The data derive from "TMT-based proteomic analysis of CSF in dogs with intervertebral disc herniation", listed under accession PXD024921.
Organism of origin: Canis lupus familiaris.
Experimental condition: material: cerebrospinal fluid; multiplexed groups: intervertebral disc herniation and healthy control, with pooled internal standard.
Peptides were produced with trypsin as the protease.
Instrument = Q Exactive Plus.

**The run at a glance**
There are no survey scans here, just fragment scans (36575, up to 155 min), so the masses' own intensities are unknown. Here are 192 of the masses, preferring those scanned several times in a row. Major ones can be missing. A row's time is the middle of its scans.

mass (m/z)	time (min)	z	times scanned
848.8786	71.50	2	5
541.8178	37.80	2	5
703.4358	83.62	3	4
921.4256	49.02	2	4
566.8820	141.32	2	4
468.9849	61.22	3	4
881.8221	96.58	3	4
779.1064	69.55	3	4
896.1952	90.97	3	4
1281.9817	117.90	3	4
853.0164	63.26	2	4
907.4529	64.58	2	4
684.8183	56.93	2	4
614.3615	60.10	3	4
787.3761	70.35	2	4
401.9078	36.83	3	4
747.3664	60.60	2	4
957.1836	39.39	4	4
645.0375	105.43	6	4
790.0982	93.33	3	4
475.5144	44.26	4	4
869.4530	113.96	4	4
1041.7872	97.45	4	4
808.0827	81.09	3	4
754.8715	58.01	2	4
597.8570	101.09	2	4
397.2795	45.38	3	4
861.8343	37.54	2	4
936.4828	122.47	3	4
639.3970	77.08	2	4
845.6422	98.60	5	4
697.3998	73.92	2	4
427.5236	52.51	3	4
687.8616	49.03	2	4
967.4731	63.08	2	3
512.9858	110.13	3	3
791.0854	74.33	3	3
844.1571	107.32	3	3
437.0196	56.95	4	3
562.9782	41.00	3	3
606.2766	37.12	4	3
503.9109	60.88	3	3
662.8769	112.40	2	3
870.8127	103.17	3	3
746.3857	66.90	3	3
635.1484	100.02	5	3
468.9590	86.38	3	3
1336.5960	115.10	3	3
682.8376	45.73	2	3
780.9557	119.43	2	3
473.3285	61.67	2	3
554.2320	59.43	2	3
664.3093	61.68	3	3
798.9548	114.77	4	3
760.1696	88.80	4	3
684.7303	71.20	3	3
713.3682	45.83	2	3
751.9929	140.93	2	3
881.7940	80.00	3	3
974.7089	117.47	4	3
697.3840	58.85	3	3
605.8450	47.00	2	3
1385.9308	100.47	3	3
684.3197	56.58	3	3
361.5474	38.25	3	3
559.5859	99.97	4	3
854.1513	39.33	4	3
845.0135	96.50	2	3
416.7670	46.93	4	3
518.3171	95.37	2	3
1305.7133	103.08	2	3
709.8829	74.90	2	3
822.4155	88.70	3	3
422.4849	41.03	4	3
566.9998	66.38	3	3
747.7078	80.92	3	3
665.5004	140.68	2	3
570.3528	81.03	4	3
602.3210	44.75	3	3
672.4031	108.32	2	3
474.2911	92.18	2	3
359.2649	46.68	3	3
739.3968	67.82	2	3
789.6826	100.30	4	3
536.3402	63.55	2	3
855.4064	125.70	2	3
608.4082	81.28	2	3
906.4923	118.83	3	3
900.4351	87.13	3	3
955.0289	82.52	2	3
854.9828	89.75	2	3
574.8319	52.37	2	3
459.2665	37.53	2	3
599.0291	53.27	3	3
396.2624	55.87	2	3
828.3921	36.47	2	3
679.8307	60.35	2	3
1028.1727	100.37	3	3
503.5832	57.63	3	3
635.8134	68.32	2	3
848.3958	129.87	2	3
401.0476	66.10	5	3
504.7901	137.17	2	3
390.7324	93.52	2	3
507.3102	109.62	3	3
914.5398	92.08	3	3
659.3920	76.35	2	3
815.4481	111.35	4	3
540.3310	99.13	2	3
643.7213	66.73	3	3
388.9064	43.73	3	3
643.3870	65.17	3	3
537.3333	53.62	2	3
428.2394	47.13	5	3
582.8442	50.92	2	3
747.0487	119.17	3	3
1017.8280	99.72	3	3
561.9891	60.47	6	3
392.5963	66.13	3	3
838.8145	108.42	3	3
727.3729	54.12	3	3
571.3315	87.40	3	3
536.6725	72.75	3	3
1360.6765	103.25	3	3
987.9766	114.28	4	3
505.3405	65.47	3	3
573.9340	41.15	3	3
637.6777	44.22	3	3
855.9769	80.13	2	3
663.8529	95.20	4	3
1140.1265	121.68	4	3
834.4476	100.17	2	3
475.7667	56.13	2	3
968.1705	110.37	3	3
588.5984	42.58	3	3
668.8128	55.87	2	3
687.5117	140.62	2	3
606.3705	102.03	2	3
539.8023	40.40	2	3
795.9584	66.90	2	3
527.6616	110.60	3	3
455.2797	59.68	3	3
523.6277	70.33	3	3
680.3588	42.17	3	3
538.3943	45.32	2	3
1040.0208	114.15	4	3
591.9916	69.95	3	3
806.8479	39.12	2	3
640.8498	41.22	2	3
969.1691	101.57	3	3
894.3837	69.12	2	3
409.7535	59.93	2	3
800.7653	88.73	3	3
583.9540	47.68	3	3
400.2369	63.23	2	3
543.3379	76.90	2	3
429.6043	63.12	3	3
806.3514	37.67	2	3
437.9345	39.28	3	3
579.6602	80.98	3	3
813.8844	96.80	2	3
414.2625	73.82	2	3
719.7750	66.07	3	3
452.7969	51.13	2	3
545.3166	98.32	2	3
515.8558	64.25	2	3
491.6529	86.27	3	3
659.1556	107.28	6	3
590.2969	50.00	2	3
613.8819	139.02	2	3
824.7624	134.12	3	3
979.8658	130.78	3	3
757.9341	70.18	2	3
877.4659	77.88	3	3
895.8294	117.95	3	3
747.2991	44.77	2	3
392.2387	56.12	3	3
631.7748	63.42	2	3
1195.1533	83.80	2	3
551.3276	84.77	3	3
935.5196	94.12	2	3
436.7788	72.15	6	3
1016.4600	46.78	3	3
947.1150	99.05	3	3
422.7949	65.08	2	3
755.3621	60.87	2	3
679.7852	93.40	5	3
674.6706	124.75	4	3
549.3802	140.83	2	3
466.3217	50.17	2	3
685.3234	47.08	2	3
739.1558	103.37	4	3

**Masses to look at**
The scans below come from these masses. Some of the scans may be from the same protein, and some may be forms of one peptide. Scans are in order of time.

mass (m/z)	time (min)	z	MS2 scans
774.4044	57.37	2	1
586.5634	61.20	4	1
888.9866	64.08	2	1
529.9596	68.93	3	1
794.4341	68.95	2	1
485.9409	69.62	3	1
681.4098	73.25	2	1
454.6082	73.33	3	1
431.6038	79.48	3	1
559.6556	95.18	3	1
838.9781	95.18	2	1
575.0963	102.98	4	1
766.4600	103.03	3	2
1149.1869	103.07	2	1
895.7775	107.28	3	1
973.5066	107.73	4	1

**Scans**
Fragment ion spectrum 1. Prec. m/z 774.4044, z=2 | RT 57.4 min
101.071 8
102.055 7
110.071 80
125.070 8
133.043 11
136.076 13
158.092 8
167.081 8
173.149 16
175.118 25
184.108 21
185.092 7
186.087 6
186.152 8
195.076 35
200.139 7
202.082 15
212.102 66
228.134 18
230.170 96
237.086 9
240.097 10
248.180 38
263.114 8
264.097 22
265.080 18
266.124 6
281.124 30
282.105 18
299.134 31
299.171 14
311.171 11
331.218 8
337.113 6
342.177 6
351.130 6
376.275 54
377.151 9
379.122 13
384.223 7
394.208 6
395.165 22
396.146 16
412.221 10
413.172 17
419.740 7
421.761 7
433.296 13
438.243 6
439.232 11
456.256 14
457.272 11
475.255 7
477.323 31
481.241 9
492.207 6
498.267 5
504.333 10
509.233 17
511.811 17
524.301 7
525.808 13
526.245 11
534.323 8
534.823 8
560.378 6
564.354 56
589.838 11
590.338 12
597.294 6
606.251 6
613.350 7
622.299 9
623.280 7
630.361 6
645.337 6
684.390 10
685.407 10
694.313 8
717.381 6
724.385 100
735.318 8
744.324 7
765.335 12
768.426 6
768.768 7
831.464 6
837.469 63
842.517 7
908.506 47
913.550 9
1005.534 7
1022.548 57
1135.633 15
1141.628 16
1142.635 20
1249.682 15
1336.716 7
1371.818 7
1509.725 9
Peak assignments: 376.275 y1, 477.323 y2, 564.354 y3, 724.385 y4, 837.469 y5, 908.506 y6, 1022.548 y7, 1135.633 y8, 1249.682 y9, 1336.716 y10, 717.381 y11^2+, 212.102 b2, 299.134 b3, 195.076 b2-NH3, 281.124 b3-H2O, 282.105 b3-NH3, 395.165 b4-H2O, 396.146 b4-NH3, 509.233 b5-NH3, 622.299 b6-H2O, 623.280 b6-NH3, 694.313 b7-NH3, 184.108 a2, 158.092 internal NA-CO, 167.081 internal PS-H2O, 185.092 internal PS, 186.087 internal NA, 200.139 internal NL-CO, 202.082 internal SN, 228.134 internal NL, 299.171 internal LNA, 342.177 internal NLN, 412.221 internal PSNL, 597.294 internal PSNLNA, 133.043 immonium C(cam), 230.170 cleaved tag
Proposed sequence: NPSNLNALC(+57.02)STK(+229.16)
Estimated confidence: 0.99
Protein: C4a anaphylatoxin (LOC481722, A0A8P0PB17)

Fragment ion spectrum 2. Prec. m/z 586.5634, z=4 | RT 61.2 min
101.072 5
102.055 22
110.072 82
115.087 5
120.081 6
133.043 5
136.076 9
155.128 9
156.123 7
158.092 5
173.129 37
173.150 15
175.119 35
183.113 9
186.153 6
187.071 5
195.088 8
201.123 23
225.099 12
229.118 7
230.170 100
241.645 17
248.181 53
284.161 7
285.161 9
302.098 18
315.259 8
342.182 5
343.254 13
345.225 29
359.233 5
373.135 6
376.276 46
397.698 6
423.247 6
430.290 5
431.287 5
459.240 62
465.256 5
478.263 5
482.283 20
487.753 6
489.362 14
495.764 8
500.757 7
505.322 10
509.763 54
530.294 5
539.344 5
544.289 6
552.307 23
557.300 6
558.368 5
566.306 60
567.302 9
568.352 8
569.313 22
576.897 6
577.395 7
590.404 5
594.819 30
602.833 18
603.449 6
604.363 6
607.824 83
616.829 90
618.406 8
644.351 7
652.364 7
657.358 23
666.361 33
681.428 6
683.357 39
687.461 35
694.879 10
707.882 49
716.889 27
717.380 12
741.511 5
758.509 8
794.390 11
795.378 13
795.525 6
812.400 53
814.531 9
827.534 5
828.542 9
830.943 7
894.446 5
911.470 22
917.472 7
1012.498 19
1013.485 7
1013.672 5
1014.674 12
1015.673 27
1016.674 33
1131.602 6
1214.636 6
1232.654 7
Peak assignments: 175.119 y1, 345.225 y3, 482.283 y4, 241.645 y4^2+, 569.313 y5, 285.161 y5^2+, 683.357 y6, 342.182 y6^2+, 812.400 y7, 911.470 y8, 917.472 b6, 459.240 b6^2+, 509.763 b7^2+, 1131.602 b8, 566.306 b8^2+, 1232.654 b9, 616.829 b9^2+, 666.361 b10^2+, 716.889 b11^2+, 830.943 b13^2+, 158.092 y1-NH3, 465.256 y4-NH3, 794.390 y7-H2O, 795.378 y7-NH3, 397.698 y7-H2O^2+, 894.446 y8-NH3, 500.757 b7-H2O^2+, 557.300 b8-H2O^2+, 1214.636 b9-H2O, 607.824 b9-H2O^2+, 657.358 b10-H2O^2+, 707.882 b11-H2O^2+, 173.129 internal TV-CO, 183.113 internal TV-H2O, 195.088 internal HG, 201.123 internal TV, 225.099 internal SH, 229.118 internal VE, 102.055 immonium E, 110.072 immonium H, 230.170 cleaved tag
Proposed sequence: (+229.16)-MRPSTDTLTVTVENSHGLR
Estimated confidence: 0.99
Protein: C4a anaphylatoxin (LOC481722, A0A8P0PB17)

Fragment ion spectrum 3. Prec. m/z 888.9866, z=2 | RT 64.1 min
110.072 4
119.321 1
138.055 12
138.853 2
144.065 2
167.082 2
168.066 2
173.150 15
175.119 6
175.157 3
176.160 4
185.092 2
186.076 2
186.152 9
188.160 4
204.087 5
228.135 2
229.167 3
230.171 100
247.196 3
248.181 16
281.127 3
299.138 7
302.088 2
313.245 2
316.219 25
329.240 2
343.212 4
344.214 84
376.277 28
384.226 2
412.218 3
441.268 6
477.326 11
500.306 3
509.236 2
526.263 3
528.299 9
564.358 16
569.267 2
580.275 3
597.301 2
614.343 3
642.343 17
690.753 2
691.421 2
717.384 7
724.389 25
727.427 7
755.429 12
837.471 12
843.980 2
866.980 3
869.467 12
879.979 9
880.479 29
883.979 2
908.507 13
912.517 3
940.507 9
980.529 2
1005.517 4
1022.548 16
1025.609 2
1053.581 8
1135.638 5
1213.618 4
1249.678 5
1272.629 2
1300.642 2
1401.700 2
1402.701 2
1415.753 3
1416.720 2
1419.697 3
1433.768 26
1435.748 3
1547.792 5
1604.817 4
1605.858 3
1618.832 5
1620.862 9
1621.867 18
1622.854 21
Compared with scan 1, the neutral mass is about 229.16 Da heavier. The peaks in common include that scan's y3, y4, y5, y6, y7, y8, y9 and y11^2+. Moved by the same mass: that scan's b2 to 441.268, b3 to 528.299.
Peak assignments: 376.277 y1, 477.326 y2, 564.358 y3, 724.389 y4, 837.471 y5, 908.507 y6, 1022.548 y7, 1135.638 y8, 1249.678 y9, 1433.768 y11, 717.384 y11^2+, 344.214 b1, 441.268 b2, 528.299 b3, 642.343 b4, 755.429 b5, 869.467 b6, 940.507 b7, 1053.581 b8, 1213.618 b9, 1300.642 b10, 1401.700 b11, 1005.517 y7-NH3, 1415.753 y11-H2O, 316.219 a1, 500.306 a3, 614.343 a4, 727.427 a5, 912.517 a7, 879.979 precursor-H2O^2+, 880.479 precursor-NH3^2+, 167.082 internal PS-H2O, 185.092 internal PS, 228.135 internal NL, 281.127 internal PSN-H2O, 299.138 internal PSN, 412.218 internal PSNL, 526.263 internal PSNLN, 597.301 internal PSNLNA, 230.171 cleaved tag, 1402.701 b11 isotope
Proposed sequence: (+229.16)-NPSNLNALC(+57.02)STK(+229.16)
Estimated confidence: 0.99
Protein: C4a anaphylatoxin (LOC481722, A0A8P0PB17)

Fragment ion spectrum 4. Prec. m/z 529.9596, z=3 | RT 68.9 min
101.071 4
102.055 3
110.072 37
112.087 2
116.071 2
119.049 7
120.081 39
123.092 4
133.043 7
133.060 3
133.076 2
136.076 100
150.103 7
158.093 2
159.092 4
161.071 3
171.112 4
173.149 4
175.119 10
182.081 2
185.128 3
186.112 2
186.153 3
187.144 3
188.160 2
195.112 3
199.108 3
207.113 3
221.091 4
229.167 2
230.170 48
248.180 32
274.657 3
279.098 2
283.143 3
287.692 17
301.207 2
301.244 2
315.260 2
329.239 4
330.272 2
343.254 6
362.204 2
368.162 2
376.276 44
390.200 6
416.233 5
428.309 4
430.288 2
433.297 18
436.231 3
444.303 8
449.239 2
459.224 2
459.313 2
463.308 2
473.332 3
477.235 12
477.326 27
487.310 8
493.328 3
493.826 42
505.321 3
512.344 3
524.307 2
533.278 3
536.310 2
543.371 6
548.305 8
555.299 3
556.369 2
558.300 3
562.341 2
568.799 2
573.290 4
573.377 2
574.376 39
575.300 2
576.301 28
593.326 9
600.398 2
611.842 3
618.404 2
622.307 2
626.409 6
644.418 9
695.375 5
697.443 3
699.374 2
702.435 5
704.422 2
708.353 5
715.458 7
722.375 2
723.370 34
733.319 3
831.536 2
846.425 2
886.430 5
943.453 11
Peak assignments: 376.276 y1, 477.326 y2, 574.376 y3, 287.692 y3^2+, 702.435 y5, 390.200 b1, 477.235 b2, 576.301 b3, 723.370 b4, 886.430 b5, 943.453 b6, 459.313 y2-H2O, 556.369 y3-H2O, 459.224 b2-H2O, 362.204 a1, 449.239 a2, 548.305 a3, 695.375 a4, 171.112 internal PT-CO, 199.108 internal PT, 221.091 internal YG, 368.162 internal FYG, 120.081 immonium F, 133.043 immonium C(cam), 136.076 immonium Y, 230.170 cleaved tag
Proposed sequence: (+229.16)-C(+57.02)SVFYGAPTK(+229.16)
Estimated confidence: 0.99
Protein: a variant or close relative of C4a anaphylatoxin (LOC481722, A0A8P0PB17)

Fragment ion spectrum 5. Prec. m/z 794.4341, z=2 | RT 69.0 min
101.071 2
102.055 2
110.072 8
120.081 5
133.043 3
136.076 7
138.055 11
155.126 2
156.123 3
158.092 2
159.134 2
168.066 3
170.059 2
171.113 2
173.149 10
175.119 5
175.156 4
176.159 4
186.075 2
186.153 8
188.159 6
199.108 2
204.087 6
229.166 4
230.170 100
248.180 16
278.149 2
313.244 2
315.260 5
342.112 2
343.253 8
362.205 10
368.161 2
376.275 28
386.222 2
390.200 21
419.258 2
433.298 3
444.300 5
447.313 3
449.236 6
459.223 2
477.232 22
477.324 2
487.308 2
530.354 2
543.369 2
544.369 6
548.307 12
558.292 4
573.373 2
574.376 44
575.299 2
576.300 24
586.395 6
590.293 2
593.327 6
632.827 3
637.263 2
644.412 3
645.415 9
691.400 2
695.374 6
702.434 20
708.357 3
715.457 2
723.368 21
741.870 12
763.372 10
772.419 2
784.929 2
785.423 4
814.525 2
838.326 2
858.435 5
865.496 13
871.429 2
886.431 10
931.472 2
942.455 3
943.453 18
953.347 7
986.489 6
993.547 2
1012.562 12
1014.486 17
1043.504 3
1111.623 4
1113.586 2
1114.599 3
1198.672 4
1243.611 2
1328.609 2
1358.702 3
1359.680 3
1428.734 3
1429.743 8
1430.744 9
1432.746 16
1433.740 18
The same neutral mass as scan 4, at another charge and at about the same time. Shared peaks include scan 4's b3, b4, b5, b6, y1, y2, y3 and y5.
Peak assignments: 376.275 y1, 477.324 y2, 574.376 y3, 645.415 y4, 702.434 y5, 865.496 y6, 1012.562 y7, 1111.623 y8, 1198.672 y9, 390.200 b1, 477.232 b2, 576.300 b3, 723.368 b4, 886.431 b5, 943.453 b6, 1014.486 b7, 459.223 b2-H2O, 558.292 b3-H2O, 362.205 a1, 449.236 a2, 548.307 a3, 695.374 a4, 858.435 a5, 986.489 a7, 785.423 precursor-H2O^2+, 171.113 internal PT-CO, 199.108 internal PT, 368.161 internal FYG, 120.081 immonium F, 133.043 immonium C(cam), 136.076 immonium Y, 230.170 cleaved tag
Proposed sequence: (+229.16)-C(+57.02)SVFYGAPTK(+229.16)
Estimated confidence: 0.99
Protein: a variant or close relative of C4a anaphylatoxin (LOC481722, A0A8P0PB17)

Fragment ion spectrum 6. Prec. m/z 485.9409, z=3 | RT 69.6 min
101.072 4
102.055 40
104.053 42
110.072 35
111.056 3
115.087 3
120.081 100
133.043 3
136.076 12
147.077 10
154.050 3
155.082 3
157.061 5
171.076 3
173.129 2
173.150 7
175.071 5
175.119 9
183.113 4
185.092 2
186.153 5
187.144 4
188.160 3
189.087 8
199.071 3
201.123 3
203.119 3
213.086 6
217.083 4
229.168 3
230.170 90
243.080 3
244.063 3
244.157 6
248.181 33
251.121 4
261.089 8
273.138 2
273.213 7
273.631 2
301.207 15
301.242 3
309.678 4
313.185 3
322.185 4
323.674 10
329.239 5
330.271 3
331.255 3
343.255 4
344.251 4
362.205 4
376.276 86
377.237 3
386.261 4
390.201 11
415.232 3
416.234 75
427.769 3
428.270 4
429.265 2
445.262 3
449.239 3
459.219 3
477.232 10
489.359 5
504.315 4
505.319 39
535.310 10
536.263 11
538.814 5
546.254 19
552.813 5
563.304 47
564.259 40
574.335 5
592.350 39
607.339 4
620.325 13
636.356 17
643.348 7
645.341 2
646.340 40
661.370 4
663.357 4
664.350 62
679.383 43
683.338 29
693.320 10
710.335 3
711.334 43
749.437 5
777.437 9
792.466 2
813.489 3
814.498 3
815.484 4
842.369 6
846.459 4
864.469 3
Peak assignments: 376.276 y1, 505.319 y2, 592.350 y3, 679.383 y4, 792.466 y5, 301.207 b1, 416.234 b2, 563.304 b3, 664.350 b4, 777.437 b5, 864.469 b6, 244.157 y2-H2O^2+, 574.335 y3-H2O, 661.370 y4-H2O, 646.340 b4-H2O, 846.459 b6-H2O, 273.213 a1, 535.310 a3, 636.356 a4, 749.437 a5, 147.077 internal SS-CO, 157.061 internal SS-H2O, 173.129 internal LS-CO, 175.071 internal SS, 183.113 internal LS-H2O, 189.087 internal SE-CO, 199.071 internal SE-H2O, 201.123 internal LS, 217.083 internal SE, 362.205 internal FTL, 449.239 internal FTLS, 477.232 internal DFTL, 102.055 immonium E, 120.081 immonium F, 230.170 cleaved tag
Proposed sequence: (+229.16)-ADFTLSSEK(+229.16)
Estimated confidence: 0.99
Protein: C4a anaphylatoxin (LOC481722, A0A8P0PB17)

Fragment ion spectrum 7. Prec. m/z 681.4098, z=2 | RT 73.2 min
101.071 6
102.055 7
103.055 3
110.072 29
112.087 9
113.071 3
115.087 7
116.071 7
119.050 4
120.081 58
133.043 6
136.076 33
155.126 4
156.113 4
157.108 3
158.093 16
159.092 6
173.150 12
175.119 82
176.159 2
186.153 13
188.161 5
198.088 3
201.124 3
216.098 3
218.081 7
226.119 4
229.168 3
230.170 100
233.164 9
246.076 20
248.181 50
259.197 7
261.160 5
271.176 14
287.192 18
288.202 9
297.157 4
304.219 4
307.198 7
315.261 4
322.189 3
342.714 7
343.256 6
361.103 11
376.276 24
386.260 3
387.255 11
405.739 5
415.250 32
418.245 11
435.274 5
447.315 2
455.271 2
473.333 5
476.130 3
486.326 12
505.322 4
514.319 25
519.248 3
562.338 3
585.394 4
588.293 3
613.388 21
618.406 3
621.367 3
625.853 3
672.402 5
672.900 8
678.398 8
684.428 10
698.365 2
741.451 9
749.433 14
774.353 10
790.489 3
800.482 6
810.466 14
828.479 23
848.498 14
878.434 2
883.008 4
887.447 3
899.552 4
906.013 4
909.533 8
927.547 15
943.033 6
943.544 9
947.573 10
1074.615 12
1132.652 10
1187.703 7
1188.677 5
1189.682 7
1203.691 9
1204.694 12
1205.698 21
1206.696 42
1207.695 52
Peak assignments: 175.119 y1, 288.202 y2, 435.274 y3, 621.367 y5, 678.398 y6, 749.433 y7, 848.498 y8, 947.573 y9, 287.192 b1, 415.250 b2, 514.319 b3, 613.388 b4, 684.428 b5, 741.451 b6, 828.479 b7, 927.547 b8, 1074.615 b9, 1187.703 b10, 157.108 y1-H2O, 158.093 y1-NH3, 271.176 y2-NH3, 418.245 y3-NH3, 810.466 b7-H2O, 909.533 b8-H2O, 259.197 a1, 387.255 a2, 486.326 a3, 585.394 a4, 800.482 a7, 899.552 a8, 672.402 precursor-H2O^2+, 672.900 precursor-NH3^2+, 198.088 internal AGS-H2O, 216.098 internal AGS, 233.164 internal FL-CO, 261.160 internal FL, 101.071 immonium Q, 112.087 immonium R-NH3, 120.081 immonium F, 230.170 cleaved tag
Proposed sequence: (+229.16)-GQVVAGSVFLR
Estimated confidence: 0.99
Protein: C4a anaphylatoxin (LOC481722, A0A8P0PB17)

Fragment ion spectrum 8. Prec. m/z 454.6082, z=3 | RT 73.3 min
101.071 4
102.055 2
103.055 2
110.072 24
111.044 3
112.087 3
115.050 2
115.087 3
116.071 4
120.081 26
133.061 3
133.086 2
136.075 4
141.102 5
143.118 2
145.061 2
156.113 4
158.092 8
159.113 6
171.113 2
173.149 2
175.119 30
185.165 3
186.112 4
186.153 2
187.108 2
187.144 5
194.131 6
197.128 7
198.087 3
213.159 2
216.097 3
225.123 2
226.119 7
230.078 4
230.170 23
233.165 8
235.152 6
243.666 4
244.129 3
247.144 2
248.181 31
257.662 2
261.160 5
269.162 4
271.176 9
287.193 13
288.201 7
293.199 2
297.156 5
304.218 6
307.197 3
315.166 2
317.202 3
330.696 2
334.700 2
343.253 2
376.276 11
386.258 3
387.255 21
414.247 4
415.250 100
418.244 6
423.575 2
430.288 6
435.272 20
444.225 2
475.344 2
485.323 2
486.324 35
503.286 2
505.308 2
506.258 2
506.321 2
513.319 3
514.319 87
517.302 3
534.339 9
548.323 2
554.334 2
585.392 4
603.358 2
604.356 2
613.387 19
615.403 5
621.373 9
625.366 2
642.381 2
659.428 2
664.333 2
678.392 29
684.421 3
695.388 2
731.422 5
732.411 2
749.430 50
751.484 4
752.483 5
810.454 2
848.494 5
Same neutral mass as scan 7, in a different charge state and at about the same time. The peaks in common include that scan's b5, y1, y2, y3, y5, y6, y7 and y8.
Peak assignments: 175.119 y1, 288.201 y2, 435.272 y3, 534.339 y4, 621.373 y5, 678.392 y6, 749.430 y7, 848.494 y8, 287.193 b1, 415.250 b2, 514.319 b3, 613.387 b4, 684.421 b5, 158.092 y1-NH3, 271.176 y2-NH3, 418.244 y3-NH3, 603.358 y5-H2O, 330.696 y6-H2O^2+, 731.422 y7-H2O, 732.411 y7-NH3, 387.255 a2, 486.324 a3, 585.392 a4, 143.118 internal VA-CO, 145.061 internal GS, 159.113 internal SV-CO, 171.113 internal VA, 187.108 internal SV, 198.087 internal AGS-H2O, 216.097 internal AGS, 226.119 internal GSV-H2O, 233.165 internal FL-CO, 244.129 internal GSV, 247.144 internal VF, 261.160 internal FL, 315.166 internal VAGS, 101.071 immonium Q, 112.087 immonium R-NH3, 120.081 immonium F, 230.170 cleaved tag
Proposed sequence: (+229.16)-GQVVAGSVFLR
Estimated confidence: 0.99
Protein: C4a anaphylatoxin (LOC481722, A0A8P0PB17)

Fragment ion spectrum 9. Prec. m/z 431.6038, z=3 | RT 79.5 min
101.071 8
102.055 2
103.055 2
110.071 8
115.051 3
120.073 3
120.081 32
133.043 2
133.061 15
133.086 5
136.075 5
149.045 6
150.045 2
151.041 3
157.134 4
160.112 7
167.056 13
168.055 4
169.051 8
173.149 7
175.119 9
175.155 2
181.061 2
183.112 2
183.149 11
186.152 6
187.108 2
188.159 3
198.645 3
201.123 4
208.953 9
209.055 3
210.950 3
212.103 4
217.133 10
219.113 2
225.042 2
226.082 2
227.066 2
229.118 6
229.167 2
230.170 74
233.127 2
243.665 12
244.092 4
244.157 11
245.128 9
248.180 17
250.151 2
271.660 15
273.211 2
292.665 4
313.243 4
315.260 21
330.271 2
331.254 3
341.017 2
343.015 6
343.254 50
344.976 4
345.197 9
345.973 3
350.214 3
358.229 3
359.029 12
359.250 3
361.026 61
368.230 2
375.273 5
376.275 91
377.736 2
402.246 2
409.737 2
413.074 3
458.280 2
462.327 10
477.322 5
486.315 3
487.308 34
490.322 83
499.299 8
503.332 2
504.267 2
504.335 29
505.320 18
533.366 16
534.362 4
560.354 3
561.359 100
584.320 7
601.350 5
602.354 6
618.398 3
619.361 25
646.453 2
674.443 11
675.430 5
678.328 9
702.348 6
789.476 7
Peak assignments: 376.275 y1, 504.335 y2, 619.361 y3, 402.246 y5^2+, 343.254 b1, 490.322 b2, 561.359 b3, 674.443 b4, 789.476 b5, 359.250 y1-NH3, 487.308 y2-NH3, 244.157 y2-NH3^2+, 601.350 y3-H2O, 315.260 a1, 462.327 a2, 533.366 a3, 646.453 a4, 201.123 internal LD-CO, 219.113 internal FA, 229.118 internal LD, 244.092 internal DQ, 101.071 immonium Q, 120.081 immonium F, 230.170 cleaved tag
Proposed sequence: (+229.16)-IFALDQK(+229.16)
Estimated confidence: 0.98
Protein: C4a anaphylatoxin (LOC481722, A0A8P0PB17)

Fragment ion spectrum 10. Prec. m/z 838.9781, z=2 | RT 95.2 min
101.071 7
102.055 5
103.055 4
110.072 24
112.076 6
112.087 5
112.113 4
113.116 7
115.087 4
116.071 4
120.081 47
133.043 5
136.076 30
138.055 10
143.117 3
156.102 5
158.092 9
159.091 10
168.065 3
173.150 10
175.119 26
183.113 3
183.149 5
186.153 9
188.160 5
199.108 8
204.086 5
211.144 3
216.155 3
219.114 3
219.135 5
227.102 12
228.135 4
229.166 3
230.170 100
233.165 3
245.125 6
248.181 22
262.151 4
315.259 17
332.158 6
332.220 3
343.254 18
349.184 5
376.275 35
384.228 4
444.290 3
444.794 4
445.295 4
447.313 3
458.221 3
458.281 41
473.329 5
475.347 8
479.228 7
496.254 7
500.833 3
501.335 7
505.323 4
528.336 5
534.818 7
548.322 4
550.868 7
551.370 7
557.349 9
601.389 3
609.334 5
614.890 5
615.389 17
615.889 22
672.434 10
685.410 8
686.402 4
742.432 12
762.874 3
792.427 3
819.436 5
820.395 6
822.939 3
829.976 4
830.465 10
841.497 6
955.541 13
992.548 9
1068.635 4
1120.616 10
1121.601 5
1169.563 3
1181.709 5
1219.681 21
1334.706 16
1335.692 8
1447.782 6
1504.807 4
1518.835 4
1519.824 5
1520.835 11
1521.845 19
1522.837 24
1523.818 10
Peak assignments: 175.119 y1, 262.151 y2, 349.184 y3, 496.254 y4, 609.334 y5, 992.548 y9, 1120.616 y10, 1219.681 y11, 1334.706 y12, 343.254 b1, 458.281 b2, 557.349 b3, 685.410 b4, 742.432 b5, 841.497 b6, 955.541 b7, 1068.635 b8, 1181.709 b9, 158.092 y1-NH3, 245.125 y2-NH3, 332.158 y3-NH3, 479.228 y4-NH3, 819.436 y7-NH3, 315.259 a1, 829.976 precursor-H2O^2+, 830.465 precursor-NH3^2+, 101.071 immonium Q, 112.087 immonium R-NH3, 120.081 immonium F, 230.170 cleaved tag
Proposed sequence: (+229.16)-IDVQGVNLLFSSR
Estimated confidence: 0.99
Protein: C4a anaphylatoxin (LOC481722, A0A8P0PB17)

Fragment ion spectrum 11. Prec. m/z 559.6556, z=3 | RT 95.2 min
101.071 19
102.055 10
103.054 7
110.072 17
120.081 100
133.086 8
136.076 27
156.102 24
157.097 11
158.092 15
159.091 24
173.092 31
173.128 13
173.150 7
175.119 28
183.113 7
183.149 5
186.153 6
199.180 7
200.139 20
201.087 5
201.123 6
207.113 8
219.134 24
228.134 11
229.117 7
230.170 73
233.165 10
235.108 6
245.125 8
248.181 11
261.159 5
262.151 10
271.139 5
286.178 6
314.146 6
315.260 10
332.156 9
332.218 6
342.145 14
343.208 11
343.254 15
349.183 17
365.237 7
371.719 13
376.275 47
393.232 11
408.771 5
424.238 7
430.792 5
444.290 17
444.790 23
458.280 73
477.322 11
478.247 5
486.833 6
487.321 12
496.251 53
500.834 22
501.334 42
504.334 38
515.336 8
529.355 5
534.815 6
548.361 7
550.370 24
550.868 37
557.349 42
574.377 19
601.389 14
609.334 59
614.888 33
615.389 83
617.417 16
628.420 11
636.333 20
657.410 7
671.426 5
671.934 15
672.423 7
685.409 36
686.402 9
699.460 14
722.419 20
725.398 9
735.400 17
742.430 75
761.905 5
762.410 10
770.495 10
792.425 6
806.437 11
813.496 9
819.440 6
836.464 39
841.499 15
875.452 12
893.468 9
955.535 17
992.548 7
Same neutral mass as scan 10, at another charge and at about the same time. The peaks in common include scan 10's b6, b7, y1, y2, y3, y4, y5 and y9.
Peak assignments: 175.119 y1, 262.151 y2, 349.183 y3, 496.251 y4, 609.334 y5, 722.419 y6, 836.464 y7, 992.548 y9, 343.254 b1, 458.280 b2, 557.349 b3, 685.409 b4, 742.430 b5, 841.499 b6, 955.535 b7, 158.092 y1-NH3, 245.125 y2-NH3, 332.156 y3-NH3, 819.440 y7-NH3, 725.398 b5-NH3, 315.260 a1, 529.355 a3, 657.410 a4, 271.139 internal GVN, 101.071 immonium Q, 120.081 immonium F, 230.170 cleaved tag
Proposed sequence: (+229.16)-IDVQGVNLLFSSR
Estimated confidence: 0.99
Protein: C4a anaphylatoxin (LOC481722, A0A8P0PB17)

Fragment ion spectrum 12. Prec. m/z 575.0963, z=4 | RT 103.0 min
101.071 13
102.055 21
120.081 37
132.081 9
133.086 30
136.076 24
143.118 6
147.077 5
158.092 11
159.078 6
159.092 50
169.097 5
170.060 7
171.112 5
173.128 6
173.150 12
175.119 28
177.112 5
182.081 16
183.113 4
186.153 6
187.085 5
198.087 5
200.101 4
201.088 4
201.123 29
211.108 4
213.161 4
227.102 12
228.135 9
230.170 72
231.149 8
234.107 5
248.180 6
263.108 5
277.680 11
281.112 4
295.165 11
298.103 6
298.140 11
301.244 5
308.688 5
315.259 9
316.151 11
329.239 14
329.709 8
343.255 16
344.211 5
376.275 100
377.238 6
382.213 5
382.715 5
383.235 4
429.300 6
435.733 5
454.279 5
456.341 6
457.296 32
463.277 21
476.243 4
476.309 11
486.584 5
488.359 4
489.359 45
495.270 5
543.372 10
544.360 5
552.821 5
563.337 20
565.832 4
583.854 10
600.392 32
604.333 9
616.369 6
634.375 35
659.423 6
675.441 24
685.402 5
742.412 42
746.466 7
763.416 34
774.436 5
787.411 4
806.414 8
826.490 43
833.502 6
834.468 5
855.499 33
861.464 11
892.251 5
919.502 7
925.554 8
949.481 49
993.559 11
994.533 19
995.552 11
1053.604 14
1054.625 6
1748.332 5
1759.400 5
Peak assignments: 376.275 y1, 489.359 y2, 675.441 y3, 746.466 y4, 833.502 y5, 343.255 b1, 456.341 b2, 543.372 b3, 600.392 b4, 826.490 b6, 925.554 b7, 1053.604 b8, 329.709 y3-NH3^2+, 315.259 a1, 101.071 immonium Q, 102.055 immonium E, 159.092 immonium W, 230.170 cleaved tag
Proposed sequence: (+229.16)-LLSGPEVQLVAQSAWLK(+229.16)
Estimated confidence: 0.99
Protein: C4a anaphylatoxin (LOC481722, A0A8P0PB17)

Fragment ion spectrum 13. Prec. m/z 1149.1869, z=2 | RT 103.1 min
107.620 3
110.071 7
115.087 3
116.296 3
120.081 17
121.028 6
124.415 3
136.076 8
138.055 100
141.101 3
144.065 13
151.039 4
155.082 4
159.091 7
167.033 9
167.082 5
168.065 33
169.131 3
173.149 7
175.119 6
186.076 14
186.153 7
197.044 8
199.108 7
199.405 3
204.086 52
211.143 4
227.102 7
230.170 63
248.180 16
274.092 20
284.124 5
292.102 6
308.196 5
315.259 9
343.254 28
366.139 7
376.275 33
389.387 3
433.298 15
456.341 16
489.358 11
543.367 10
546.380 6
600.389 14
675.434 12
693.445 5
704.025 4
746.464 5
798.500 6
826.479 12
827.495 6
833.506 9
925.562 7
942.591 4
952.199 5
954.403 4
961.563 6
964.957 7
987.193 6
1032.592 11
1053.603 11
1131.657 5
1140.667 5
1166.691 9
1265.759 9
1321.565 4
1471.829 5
Same neutral mass as scan 12, at another charge and at about the same time. Recurring here: that scan's b6, b7, b8, y1, y2, y3, y4 and y5.
Peak assignments: 376.275 y1, 489.358 y2, 675.434 y3, 746.464 y4, 833.506 y5, 961.563 y6, 1032.592 y7, 1131.657 y8, 343.254 b1, 456.341 b2, 543.367 b3, 600.389 b4, 826.479 b6, 925.562 b7, 1053.603 b8, 1166.691 b9, 1265.759 b10, 315.259 a1, 1140.667 precursor-NH3^2+, 284.124 internal GPE, 159.091 immonium W, 230.170 cleaved tag
Proposed sequence: (+229.16)-LLSGPEVQLVAQSAWLK(+229.16)
Estimated confidence: 0.99
Protein: C4a anaphylatoxin (LOC481722, A0A8P0PB17)

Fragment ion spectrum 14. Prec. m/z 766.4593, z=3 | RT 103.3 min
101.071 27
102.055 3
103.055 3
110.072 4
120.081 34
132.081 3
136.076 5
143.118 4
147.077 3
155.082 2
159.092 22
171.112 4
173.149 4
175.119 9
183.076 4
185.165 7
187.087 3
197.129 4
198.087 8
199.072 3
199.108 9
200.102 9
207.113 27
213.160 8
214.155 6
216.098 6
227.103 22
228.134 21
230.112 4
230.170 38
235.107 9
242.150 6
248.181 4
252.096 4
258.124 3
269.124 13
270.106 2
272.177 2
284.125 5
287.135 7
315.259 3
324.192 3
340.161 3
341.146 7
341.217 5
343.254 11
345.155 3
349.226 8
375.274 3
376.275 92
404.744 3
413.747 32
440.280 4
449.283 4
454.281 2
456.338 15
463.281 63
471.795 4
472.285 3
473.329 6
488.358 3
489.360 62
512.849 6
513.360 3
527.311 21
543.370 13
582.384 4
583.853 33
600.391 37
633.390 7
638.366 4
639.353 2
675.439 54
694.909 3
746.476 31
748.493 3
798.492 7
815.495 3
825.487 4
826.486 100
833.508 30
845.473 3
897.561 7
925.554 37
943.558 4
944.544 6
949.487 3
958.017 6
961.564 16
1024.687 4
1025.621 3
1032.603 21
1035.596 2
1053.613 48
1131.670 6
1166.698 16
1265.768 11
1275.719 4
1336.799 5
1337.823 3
Same neutral mass as scan 12, in a different charge state and at about the same time. The peaks in common include that scan's b6, b7, b8, y1, y2, y3, y4 and y5.
Peak assignments: 376.275 y1, 489.360 y2, 675.439 y3, 746.476 y4, 833.508 y5, 961.564 y6, 1032.603 y7, 1131.670 y8, 343.254 b1, 456.338 b2, 543.370 b3, 600.391 b4, 826.486 b6, 925.554 b7, 1053.613 b8, 1166.698 b9, 1265.768 b10, 1336.799 b11, 815.495 y5-H2O, 943.558 y6-H2O, 944.544 y6-NH3, 472.285 y6-H2O^2+, 582.384 b4-H2O, 1035.596 b8-H2O, 315.259 a1, 798.492 a6, 897.561 a7, 1025.621 a8, 143.118 internal VA-CO, 155.082 internal GP, 171.112 internal VA, 185.165 internal LV-CO, 198.087 internal QS-H2O, 199.108 internal PE-CO, 200.102 internal AQ, 213.160 internal LV, 214.155 internal QL-CO, 216.098 internal QS, 227.103 internal PE, 228.134 internal VQ, 242.150 internal QL, 258.124 internal AW, 269.124 internal AQS-H2O, 284.125 internal GPE, 287.135 internal AQS, 341.217 internal VQL, 345.155 internal SAW, 101.071 immonium Q, 102.055 immonium E, 159.092 immonium W, 230.170 cleaved tag
Proposed sequence: (+229.16)-LLSGPEVQLVAQSAWLK(+229.16)
Estimated confidence: 0.99
Protein: C4a anaphylatoxin (LOC481722, A0A8P0PB17)

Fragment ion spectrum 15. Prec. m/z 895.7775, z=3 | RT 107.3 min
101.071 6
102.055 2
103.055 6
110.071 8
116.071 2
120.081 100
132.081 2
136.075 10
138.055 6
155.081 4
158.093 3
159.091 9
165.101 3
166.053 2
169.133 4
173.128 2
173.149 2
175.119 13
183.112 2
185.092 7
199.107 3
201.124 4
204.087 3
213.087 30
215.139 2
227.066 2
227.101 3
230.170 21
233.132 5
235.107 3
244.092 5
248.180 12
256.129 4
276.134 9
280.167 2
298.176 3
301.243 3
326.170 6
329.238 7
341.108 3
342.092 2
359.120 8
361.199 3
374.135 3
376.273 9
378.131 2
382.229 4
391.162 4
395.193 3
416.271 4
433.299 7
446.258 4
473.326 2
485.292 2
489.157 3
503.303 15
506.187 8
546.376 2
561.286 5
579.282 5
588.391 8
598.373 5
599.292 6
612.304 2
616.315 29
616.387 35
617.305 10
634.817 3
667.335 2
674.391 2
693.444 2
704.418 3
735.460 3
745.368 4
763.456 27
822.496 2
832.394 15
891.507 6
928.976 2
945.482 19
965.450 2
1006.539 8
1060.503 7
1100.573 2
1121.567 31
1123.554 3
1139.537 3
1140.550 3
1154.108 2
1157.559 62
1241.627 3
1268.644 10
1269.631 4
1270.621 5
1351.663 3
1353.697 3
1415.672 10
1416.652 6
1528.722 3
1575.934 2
Peak assignments: 175.119 y1, 361.199 y2, 616.315 y5, 745.368 y6, 832.394 y7, 945.482 y8, 1060.503 y9, 1157.559 y10, 579.282 y10^2+, 329.238 b1, 416.271 b2, 503.303 b3, 616.387 b4, 763.456 b5, 891.507 b6, 1006.539 b7, 1121.567 b8, 1268.644 b9, 1415.672 b10, 158.093 y1-NH3, 599.292 y5-NH3, 1139.537 y10-H2O, 485.292 b3-H2O, 598.373 b4-H2O, 301.243 a1, 588.391 a4, 735.460 a5, 155.081 internal PG, 173.128 internal SI-CO, 183.112 internal SI-H2O, 185.092 internal PD-CO, 199.107 internal EP-CO, 201.124 internal SI, 213.087 internal PD, 227.101 internal EP, 244.092 internal QD, 256.129 internal PGT, 276.134 internal FQ, 326.170 internal IPD, 359.120 internal QDD, 378.131 internal DDF, 391.162 internal FQD, 506.187 internal FQDD, 101.071 immonium Q, 102.055 immonium E, 120.081 immonium F, 159.091 immonium W, 230.170 cleaved tag, 1140.550 y10-H2O isotope
Proposed sequence: (+229.16)-VSSIFQDDFM(+15.99)IPDISEPGTWR
Estimated confidence: 0.99
Protein: C4a anaphylatoxin (LOC481722, A0A8P0PB17)

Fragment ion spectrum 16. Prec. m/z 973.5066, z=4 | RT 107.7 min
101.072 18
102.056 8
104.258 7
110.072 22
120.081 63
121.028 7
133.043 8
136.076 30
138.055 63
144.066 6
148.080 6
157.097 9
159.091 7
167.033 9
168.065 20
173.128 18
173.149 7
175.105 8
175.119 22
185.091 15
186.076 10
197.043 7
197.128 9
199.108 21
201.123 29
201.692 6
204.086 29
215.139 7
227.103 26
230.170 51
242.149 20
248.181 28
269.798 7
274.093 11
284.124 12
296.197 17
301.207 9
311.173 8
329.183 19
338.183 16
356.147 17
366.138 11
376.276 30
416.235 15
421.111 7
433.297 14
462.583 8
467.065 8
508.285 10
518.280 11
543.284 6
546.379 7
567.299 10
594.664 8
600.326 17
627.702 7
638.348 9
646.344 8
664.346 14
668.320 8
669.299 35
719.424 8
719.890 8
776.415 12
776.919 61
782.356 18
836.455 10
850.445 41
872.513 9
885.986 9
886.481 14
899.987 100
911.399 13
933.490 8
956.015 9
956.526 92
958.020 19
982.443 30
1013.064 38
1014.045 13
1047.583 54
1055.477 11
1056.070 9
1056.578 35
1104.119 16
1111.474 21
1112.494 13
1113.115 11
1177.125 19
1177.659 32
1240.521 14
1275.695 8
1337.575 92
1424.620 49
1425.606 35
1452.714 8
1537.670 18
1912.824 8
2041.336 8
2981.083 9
Peak assignments: 175.119 y1, 338.183 y2, 508.285 y4, 668.320 y5, 782.356 y6, 911.399 y7, 982.443 y8, 1111.474 y9, 1240.521 y10, 1337.575 y11, 669.299 y11^2+, 1424.620 y12, 1537.670 y13, 301.207 b1, 416.235 b2, 664.346 b4, 776.919 b10^2+, 850.445 b11^2+, 899.987 b12^2+, 956.526 b13^2+, 1013.064 b14^2+, 1056.578 b15^2+, 1113.115 b16^2+, 646.344 b4-H2O, 933.490 b7-H2O, 1047.583 b15-H2O^2+, 1104.119 b16-H2O^2+, 157.097 internal SP-CO, 173.128 internal LS-CO, 185.091 internal SP, 197.128 internal TL-H2O, 199.108 internal PE-CO, 201.123 internal LS, 215.139 internal TL, 227.103 internal PE, 242.149 internal LQ, 311.173 internal SLQ-H2O, 329.183 internal SLQ, 719.424 internal K(+229.16)DFV, 101.072 immonium Q, 102.056 immonium E, 120.081 immonium F, 133.043 immonium C(cam), 136.076 immonium Y, 230.170 cleaved tag
Proposed sequence: (+229.16)-ADFTLSSEK(+229.16)DFVLLSLQISPEEAENC(+57.02)GLYR isolated at M+1
Estimated confidence: 0.98
Protein: C4a anaphylatoxin (LOC481722, A0A8P0PB17)

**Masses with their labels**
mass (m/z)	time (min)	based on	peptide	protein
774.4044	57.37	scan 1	NPSNLNALC(+57.02)STK(+229.16)	C4a anaphylatoxin (A0A8P0PB17)
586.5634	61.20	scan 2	(+229.16)-MRPSTDTLTVTVENSHGLR	C4a anaphylatoxin (A0A8P0PB17)
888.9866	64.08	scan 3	(+229.16)-NPSNLNALC(+57.02)STK(+229.16)	C4a anaphylatoxin (A0A8P0PB17)
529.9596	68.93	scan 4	(+229.16)-C(+57.02)SVFYGAPTK(+229.16)	a variant or close relative of C4a anaphylatoxin (A0A8P0PB17)
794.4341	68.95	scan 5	(+229.16)-C(+57.02)SVFYGAPTK(+229.16)	a variant or close relative of C4a anaphylatoxin (A0A8P0PB17)
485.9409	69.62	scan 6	(+229.16)-ADFTLSSEK(+229.16)	C4a anaphylatoxin (A0A8P0PB17)
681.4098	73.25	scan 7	(+229.16)-GQVVAGSVFLR	C4a anaphylatoxin (A0A8P0PB17)
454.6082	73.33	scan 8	(+229.16)-GQVVAGSVFLR	C4a anaphylatoxin (A0A8P0PB17)
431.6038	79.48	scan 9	(+229.16)-IFALDQK(+229.16)	C4a anaphylatoxin (A0A8P0PB17)
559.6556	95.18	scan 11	(+229.16)-IDVQGVNLLFSSR	C4a anaphylatoxin (A0A8P0PB17)
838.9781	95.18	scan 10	(+229.16)-IDVQGVNLLFSSR	C4a anaphylatoxin (A0A8P0PB17)
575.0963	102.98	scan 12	(+229.16)-LLSGPEVQLVAQSAWLK(+229.16)	C4a anaphylatoxin (A0A8P0PB17)
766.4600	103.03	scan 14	(+229.16)-LLSGPEVQLVAQSAWLK(+229.16)	C4a anaphylatoxin (A0A8P0PB17)
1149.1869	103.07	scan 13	(+229.16)-LLSGPEVQLVAQSAWLK(+229.16)	C4a anaphylatoxin (A0A8P0PB17)
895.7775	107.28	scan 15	(+229.16)-VSSIFQDDFM(+15.99)IPDISEPGTWR	C4a anaphylatoxin (A0A8P0PB17)
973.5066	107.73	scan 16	(+229.16)-ADFTLSSEK(+229.16)DFVLLSLQISPEEAENC(+57.02)GLYR isolated at M+1	C4a anaphylatoxin (A0A8P0PB17)

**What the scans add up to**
- Scans 1, 2, 3, 4, 5, 6, 7, 8, 9, 10, 11, 12, 13, 14, 15 and 16: 10 peptides of C4a anaphylatoxin (LOC481722, A0A8P0PB17) or of its close relatives.